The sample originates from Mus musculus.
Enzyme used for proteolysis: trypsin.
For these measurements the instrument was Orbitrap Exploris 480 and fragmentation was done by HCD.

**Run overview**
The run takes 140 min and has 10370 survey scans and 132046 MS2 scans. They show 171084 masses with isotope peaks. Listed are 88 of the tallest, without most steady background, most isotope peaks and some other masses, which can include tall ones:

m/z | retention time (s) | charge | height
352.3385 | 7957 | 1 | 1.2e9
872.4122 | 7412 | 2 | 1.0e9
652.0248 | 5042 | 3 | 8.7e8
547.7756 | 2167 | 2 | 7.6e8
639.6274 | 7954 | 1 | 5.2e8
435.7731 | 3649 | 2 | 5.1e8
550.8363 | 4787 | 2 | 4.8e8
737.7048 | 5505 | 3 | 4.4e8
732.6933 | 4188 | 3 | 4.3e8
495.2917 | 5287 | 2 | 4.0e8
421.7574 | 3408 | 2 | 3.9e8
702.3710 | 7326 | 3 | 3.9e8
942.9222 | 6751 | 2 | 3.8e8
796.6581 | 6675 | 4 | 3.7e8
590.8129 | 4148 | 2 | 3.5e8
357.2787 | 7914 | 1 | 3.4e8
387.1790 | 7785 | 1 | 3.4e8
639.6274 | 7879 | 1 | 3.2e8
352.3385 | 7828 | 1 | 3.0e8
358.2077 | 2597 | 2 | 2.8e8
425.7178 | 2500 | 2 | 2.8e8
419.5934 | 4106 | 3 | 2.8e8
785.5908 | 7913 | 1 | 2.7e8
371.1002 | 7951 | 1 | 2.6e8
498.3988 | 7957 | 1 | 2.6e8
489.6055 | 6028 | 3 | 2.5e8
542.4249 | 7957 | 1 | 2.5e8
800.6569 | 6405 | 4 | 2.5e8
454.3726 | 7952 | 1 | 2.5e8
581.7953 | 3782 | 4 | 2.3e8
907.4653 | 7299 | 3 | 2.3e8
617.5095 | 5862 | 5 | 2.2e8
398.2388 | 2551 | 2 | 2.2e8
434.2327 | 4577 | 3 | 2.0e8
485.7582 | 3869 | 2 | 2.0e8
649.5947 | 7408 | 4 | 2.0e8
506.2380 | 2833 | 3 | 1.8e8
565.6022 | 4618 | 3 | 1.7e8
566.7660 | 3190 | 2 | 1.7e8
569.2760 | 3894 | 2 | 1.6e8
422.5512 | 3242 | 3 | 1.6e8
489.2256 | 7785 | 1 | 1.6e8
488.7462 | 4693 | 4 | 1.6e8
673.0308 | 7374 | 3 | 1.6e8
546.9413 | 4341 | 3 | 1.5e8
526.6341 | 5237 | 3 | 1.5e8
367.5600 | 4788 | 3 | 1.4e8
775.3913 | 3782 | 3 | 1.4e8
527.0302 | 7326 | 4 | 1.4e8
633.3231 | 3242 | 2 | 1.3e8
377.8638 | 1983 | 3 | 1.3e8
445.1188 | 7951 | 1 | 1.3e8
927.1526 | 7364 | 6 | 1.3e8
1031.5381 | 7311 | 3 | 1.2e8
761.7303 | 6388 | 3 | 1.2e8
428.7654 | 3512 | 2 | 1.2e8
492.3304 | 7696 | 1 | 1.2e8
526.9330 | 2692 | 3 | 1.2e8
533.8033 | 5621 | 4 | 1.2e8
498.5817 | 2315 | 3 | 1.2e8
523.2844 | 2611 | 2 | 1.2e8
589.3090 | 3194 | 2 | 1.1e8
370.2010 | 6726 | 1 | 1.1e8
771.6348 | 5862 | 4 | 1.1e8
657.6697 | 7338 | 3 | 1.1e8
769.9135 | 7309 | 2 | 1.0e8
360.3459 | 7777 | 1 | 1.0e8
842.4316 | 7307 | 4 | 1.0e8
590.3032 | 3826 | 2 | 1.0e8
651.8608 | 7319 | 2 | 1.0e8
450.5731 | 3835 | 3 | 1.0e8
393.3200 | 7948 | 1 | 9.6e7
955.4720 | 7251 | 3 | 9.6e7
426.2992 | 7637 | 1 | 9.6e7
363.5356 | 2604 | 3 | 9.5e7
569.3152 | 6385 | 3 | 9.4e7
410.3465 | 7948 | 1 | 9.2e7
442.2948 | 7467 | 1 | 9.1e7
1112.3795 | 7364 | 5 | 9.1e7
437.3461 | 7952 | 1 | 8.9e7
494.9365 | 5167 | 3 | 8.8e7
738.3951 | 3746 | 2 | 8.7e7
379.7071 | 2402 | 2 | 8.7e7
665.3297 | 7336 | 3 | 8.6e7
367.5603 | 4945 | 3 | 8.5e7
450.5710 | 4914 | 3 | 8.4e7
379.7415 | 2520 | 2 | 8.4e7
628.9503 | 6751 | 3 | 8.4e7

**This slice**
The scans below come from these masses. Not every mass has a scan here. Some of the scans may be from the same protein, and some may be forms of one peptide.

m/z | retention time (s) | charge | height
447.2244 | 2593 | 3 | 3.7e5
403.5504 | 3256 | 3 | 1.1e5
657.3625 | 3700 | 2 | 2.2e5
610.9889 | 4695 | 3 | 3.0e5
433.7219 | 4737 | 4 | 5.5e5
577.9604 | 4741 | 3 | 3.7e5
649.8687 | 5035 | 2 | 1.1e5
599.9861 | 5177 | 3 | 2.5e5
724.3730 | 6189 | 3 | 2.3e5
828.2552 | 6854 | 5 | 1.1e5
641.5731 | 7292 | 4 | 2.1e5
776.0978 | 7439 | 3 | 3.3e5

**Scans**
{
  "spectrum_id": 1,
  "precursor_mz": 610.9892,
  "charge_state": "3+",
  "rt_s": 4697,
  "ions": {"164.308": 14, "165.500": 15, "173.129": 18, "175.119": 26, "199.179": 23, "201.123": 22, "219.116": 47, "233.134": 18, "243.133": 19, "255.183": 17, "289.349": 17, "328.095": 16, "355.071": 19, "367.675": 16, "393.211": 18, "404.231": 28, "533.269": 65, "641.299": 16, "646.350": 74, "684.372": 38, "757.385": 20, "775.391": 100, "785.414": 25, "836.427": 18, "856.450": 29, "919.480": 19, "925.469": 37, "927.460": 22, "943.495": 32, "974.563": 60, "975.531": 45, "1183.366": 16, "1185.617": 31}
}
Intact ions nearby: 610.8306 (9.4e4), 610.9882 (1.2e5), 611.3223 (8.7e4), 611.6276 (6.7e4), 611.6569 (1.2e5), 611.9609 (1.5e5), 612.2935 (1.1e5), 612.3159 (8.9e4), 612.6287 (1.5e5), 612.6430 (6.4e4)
Suggested sequence: LREAVDTASLELEAASR
Match probability: 0.99
Protein: Coiled-coil domain-containing protein 88B (Ccdc88b, Q4QRL3)
Marked peaks: {"y7": 775.391, "y6": 646.350, "y5": 533.269, "b6": 684.372, "b9-H2O": 925.469, "b9": 943.495, "b11": 1185.617, "b8": 856.450, "y4": 404.231, "y1": 175.119, "b7": 785.414, "int. SL": 201.123, "y7-H2O": 757.385, "int. LE": 243.133, "b7++": 393.211, "int. SL-CO": 173.129}

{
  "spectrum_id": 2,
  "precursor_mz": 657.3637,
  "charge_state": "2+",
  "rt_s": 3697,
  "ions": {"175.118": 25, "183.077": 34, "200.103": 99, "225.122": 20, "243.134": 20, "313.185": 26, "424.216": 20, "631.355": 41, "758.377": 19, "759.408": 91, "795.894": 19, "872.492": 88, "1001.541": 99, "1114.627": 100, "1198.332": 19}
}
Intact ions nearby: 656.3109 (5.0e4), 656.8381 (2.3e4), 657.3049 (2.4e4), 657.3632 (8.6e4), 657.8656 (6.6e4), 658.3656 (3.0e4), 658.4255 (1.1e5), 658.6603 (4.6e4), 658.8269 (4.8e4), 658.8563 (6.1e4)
Suggested sequence: AQLEIQSQQLR
Match probability: 0.99
Protein: Coiled-coil domain-containing protein 88B (Ccdc88b, Q4QRL3)
Marked peaks: {"y9": 1114.627, "b2": 200.103, "y8": 1001.541, "y6": 759.408, "y7": 872.492, "y5": 631.355, "b2-NH3": 183.077, "b3": 313.185, "y1": 175.118, "b4-H2O": 424.216, "int. LE": 243.134, "int. LE-H2O": 225.122}

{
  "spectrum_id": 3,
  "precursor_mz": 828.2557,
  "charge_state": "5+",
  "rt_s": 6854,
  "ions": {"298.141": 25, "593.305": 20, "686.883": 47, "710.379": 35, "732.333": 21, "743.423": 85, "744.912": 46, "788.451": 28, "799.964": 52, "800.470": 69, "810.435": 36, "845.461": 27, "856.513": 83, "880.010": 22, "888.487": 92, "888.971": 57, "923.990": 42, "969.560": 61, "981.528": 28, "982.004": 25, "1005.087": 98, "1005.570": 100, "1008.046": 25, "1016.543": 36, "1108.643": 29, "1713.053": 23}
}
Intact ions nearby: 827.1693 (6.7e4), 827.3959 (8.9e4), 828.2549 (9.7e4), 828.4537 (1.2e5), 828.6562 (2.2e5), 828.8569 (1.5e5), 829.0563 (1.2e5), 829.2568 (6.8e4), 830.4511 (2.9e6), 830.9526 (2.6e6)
Suggested sequence: LAELLLEREPAHLLLPEAPANASAEGVSHHLALQLTNAK
Match probability: 0.90
Protein: Coiled-coil domain-containing protein 88B (Ccdc88b, Q4QRL3)
Marked peaks: {"b18++": 1005.087, "y17++": 888.487, "b13++": 743.423, "b15++": 856.513, "b14++ M+1": 800.470, "b17++": 969.560, "b14++": 799.964, "b12++": 686.883, "y14++": 744.912, "y18++": 923.990, "y20++": 1016.543, "y21+++": 710.379, "y10": 1108.643, "int. EPA": 298.141}

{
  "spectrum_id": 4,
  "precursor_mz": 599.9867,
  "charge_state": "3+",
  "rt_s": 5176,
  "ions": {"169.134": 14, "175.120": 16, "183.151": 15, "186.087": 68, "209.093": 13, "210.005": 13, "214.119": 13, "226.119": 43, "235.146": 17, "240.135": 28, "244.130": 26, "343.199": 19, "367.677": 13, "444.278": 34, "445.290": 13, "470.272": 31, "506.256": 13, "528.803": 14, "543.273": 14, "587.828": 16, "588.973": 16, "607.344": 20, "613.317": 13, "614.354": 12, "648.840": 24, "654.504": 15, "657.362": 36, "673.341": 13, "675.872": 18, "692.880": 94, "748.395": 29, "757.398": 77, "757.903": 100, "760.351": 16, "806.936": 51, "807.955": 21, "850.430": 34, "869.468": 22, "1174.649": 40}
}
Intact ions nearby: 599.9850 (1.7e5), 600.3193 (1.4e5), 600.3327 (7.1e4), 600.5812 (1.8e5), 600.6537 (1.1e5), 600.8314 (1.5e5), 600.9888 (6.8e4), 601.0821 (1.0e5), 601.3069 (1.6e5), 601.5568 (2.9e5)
Suggested sequence: ANVEAQEVALLAERER
Match probability: 0.90
Protein: Coiled-coil domain-containing protein 88B (Ccdc88b, Q4QRL3)
Marked peaks: {"y13++ M+1": 757.903, "y12++": 692.880, "y13++": 757.398, "b2": 186.087, "y14++": 806.936, "y11++": 657.362, "y8-H2O++": 470.272, "y13-H2O++": 748.395, "y1": 175.120, "int. NV": 214.119}

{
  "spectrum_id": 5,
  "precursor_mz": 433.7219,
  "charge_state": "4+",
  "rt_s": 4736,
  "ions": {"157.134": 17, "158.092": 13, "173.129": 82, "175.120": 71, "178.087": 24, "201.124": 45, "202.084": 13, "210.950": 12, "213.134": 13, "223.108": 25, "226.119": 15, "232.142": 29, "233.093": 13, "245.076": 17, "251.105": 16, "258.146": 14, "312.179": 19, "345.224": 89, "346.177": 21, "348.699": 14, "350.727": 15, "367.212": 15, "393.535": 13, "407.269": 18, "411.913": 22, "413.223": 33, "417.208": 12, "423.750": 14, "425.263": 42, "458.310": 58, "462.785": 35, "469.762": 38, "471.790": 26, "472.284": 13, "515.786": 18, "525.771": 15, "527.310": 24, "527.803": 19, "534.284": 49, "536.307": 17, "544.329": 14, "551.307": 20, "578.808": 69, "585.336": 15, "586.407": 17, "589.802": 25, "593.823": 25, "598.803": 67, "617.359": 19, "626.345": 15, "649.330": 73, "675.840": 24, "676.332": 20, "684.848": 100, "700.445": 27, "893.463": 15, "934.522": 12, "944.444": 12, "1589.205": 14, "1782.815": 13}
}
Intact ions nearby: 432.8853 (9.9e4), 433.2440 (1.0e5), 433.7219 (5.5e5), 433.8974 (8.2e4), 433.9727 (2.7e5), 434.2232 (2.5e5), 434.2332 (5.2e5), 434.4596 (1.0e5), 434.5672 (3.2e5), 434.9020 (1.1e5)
Suggested sequence: YSLATEEIERDLHR
Match probability: 0.99
Protein: TBC1 domain family member 9B (Tbc1d9b, Q5SVR0)
Marked peaks: {"y11++": 684.848, "int. SL-CO": 173.129, "y10++": 649.330, "y1": 175.120, "y9++": 598.803, "y8++": 534.284, "int. SL": 201.124, "y3": 425.263, "y7++": 469.762, "y6++": 413.223, "a2": 223.108, "y9-H2O++": 589.802, "y11-H2O++": 675.840, "b3-H2O": 346.177, "y11-NH3++": 676.332, "y2": 312.179, "b2": 251.105, "y8-NH3++": 525.771, "y5++": 348.699, "y3++": 213.134, "y1-NH3": 158.092, "b2-H2O": 233.093}
Apparently also in the isolation window: NDEELNKLLGR, charge 3, m/z 434.23; its peaks: y2 232.142, y3 345.224, y4 458.310, y5 586.407, y6 700.445

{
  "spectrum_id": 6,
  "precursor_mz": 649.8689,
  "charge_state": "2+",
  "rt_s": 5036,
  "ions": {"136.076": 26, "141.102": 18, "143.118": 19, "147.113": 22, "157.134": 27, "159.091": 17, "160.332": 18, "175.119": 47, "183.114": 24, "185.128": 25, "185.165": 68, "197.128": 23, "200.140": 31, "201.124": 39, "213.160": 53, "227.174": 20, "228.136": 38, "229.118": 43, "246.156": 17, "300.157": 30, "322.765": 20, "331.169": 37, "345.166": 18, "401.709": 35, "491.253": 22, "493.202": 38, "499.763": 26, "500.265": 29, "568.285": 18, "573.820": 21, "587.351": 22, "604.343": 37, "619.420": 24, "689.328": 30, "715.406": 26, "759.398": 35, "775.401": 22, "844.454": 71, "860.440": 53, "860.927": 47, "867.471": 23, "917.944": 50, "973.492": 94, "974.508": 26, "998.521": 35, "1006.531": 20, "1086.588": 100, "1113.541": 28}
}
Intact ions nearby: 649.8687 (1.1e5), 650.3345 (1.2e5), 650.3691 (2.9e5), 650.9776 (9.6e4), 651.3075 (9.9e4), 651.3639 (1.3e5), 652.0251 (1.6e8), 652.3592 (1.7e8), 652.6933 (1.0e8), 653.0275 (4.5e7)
Suggested sequence: VLLEEQLEVAR
Match probability: 0.99
Protein: Coiled-coil domain-containing protein 88B (Ccdc88b, Q4QRL3)
Marked peaks: {"y9": 1086.588, "y8": 973.492, "y7": 844.454, "a2": 185.165, "b2": 213.160, "y1": 175.119, "int. EVA": 300.157, "y6": 715.406, "y5": 587.351, "y2": 246.156}

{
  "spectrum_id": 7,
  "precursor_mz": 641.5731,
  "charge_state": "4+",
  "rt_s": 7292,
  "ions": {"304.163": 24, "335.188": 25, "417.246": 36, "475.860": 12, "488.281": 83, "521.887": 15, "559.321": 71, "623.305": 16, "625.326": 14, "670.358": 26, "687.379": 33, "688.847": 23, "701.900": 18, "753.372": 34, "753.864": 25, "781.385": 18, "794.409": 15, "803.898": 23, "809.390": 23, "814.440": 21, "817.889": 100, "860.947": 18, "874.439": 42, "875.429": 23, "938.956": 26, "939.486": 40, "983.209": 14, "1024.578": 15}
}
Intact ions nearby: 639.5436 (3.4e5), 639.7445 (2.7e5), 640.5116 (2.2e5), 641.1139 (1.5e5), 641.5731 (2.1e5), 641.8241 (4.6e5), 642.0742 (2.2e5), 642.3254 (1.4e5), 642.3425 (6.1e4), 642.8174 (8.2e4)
Suggested sequence: GQELGDRLEHLQEELEQAALER
Match probability: 0.90
Protein: Coiled-coil domain-containing protein 88B (Ccdc88b, Q4QRL3)
Marked peaks: {"b14++": 817.889, "y4": 488.281, "y5": 559.321, "b15++": 874.439, "y3": 417.246, "b13++": 753.372, "y6": 687.379, "b16++": 938.956, "y6-NH3": 670.358, "y6-H2O++": 335.188, "y2": 304.163, "b12++": 688.847}

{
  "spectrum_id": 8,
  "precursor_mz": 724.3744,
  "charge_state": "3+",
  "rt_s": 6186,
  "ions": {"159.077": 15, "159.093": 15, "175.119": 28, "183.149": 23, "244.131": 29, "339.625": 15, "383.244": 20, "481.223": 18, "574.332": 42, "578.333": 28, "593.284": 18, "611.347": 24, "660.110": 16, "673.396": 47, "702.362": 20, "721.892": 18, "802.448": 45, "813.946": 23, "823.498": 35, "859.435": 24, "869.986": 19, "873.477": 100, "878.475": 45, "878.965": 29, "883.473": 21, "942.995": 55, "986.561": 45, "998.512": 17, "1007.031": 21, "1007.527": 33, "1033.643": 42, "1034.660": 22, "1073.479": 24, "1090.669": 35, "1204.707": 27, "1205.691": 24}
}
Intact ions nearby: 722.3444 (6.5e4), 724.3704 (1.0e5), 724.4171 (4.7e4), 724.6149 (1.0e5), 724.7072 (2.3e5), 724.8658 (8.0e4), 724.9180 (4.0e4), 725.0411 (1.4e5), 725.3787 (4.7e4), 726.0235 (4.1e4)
Suggested sequence: SAQEEENRQLLAEVQALSR
Match probability: 0.99
Protein: Coiled-coil domain-containing protein 88B (Ccdc88b, Q4QRL3)
Marked peaks: {"y8": 873.477, "y16++": 942.995, "y6": 673.396, "y15++": 878.475, "y7": 802.448, "y9": 986.561, "y5": 574.332, "y17++ M+1": 1007.527, "y1": 175.119, "y14++": 813.946, "y17++": 1007.031, "b10++": 593.284, "y17-NH3++": 998.512, "b2": 159.077}

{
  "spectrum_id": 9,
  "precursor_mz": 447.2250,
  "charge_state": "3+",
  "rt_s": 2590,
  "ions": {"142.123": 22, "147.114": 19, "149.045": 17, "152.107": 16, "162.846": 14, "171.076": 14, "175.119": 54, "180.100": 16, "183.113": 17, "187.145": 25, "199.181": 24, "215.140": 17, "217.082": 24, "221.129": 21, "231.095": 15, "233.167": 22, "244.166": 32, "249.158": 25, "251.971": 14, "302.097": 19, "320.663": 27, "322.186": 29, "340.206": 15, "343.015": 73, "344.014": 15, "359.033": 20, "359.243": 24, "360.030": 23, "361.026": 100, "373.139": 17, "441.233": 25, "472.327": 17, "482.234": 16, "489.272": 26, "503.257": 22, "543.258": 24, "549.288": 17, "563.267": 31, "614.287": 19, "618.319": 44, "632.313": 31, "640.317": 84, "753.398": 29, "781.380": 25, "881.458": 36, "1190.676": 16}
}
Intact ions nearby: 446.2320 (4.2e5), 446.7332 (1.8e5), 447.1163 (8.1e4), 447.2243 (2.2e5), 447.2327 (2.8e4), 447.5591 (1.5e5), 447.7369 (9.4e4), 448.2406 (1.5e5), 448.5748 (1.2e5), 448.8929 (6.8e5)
Suggested sequence: LTDEGAIHVNDR
Match probability: 0.99
Protein: SEC24 homolog B, COPII coat complex component (Sec24b, Q80ZX0)
Marked peaks: {"y5": 640.317, "y1": 175.119, "y8": 881.458, "y10++": 563.267, "y6": 753.398, "int. AIH": 322.186, "y5++": 320.663, "y8++": 441.233, "a2": 187.145, "y4": 503.257, "int. DEG": 302.097, "int. DEGA": 373.139, "b2": 215.140}

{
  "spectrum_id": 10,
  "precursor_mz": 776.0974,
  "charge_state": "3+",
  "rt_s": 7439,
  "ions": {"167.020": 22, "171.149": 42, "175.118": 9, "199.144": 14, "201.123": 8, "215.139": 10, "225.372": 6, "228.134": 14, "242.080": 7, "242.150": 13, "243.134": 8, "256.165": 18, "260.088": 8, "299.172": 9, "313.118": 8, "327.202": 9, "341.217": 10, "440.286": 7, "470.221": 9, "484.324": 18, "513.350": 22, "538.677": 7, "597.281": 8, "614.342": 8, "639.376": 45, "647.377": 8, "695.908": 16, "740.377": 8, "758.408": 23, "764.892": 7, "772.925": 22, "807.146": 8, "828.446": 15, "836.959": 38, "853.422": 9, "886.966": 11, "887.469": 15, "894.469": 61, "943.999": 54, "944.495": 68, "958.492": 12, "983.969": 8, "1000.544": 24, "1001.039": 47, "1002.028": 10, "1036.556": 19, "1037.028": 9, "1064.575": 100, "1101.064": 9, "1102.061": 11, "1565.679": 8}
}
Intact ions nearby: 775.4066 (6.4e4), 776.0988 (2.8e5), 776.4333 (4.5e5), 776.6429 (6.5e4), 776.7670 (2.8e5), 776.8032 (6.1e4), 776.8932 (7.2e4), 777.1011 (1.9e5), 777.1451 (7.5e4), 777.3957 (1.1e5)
Suggested sequence: VVGALVDQGIFEELTRDVLPR
Match probability: 0.99
Protein: TBC1 domain family member 9B (Tbc1d9b, Q5SVR0)
Marked peaks: {"y19++": 1064.575, "y16++ M+1": 944.495, "y15++": 894.469, "y16++": 943.999, "y17++ M+1": 1001.039, "a2": 171.149, "y14++": 836.959, "y17++": 1000.544, "y13++": 772.925, "b3": 256.165, "y4": 484.324, "y14-NH3++": 828.446, "int. VGA": 228.134, "b2": 199.144, "int. GAL": 242.150, "int. VGAL": 341.217, "int. LT": 215.139, "y1": 175.118, "b4": 327.202, "int. QGI": 299.172, "y10++": 614.342, "int. EL": 243.134, "b5": 440.286}

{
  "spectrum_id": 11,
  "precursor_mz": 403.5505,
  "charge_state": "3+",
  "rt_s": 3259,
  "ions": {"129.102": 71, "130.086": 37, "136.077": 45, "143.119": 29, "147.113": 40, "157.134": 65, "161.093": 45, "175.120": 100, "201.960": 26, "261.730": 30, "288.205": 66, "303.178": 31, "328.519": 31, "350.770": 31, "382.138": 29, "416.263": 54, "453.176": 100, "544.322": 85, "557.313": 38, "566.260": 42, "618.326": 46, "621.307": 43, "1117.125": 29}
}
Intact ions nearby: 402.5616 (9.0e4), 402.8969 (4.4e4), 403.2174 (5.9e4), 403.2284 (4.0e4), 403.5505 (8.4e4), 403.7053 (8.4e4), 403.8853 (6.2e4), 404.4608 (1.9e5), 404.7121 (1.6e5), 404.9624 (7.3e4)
Suggested sequence: DHEALVQLQR
Match probability: 0.99
Protein: Coiled-coil domain-containing protein 88B (Ccdc88b, Q4QRL3)
Marked peaks: {"y1": 175.120, "b4": 453.176, "y4": 544.322, "y3": 416.263, "b5": 566.260, "y2": 303.178, "b3": 382.138}

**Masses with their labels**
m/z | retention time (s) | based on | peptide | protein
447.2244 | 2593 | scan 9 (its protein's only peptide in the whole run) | LTDEGAIHVNDR | Sec24b (rests on one peptide)
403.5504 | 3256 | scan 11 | DHEALVQLQR | Ccdc88b
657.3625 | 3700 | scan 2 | AQLEIQSQQLR | Ccdc88b
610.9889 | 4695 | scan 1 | LREAVDTASLELEAASR | Ccdc88b
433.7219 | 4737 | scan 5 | YSLATEEIERDLHR | Tbc1d9b
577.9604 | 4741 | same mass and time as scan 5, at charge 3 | YSLATEEIERDLHR | Tbc1d9b
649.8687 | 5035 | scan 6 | VLLEEQLEVAR | Ccdc88b
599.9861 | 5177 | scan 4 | ANVEAQEVALLAERER | Ccdc88b
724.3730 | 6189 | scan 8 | SAQEEENRQLLAEVQALSR | Ccdc88b
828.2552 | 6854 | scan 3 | LAELLLEREPAHLLLPEAPANASAEGVSHHLALQLTNAK | Ccdc88b
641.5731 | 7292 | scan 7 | GQELGDRLEHLQEELEQAALER | Ccdc88b
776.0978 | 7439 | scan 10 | VVGALVDQGIFEELTRDVLPR | Tbc1d9b

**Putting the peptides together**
- Scans 1, 2, 3, 4, 6, 7, 8 and 11: 8 peptides of Coiled-coil domain-containing protein 88B (Ccdc88b, Q4QRL3). These scans cover residues 231-269, 373-383, 798-814, 886-907, 1082-1091, 1133-1148, 1206-1216 and 1241-1259 of its 1481 residues.
- Scans 5 and 10: 2 peptides of TBC1 domain family member 9B (Tbc1d9b, Q5SVR0). These scans cover residues 547-560 and 633-653 of its 1263 residues.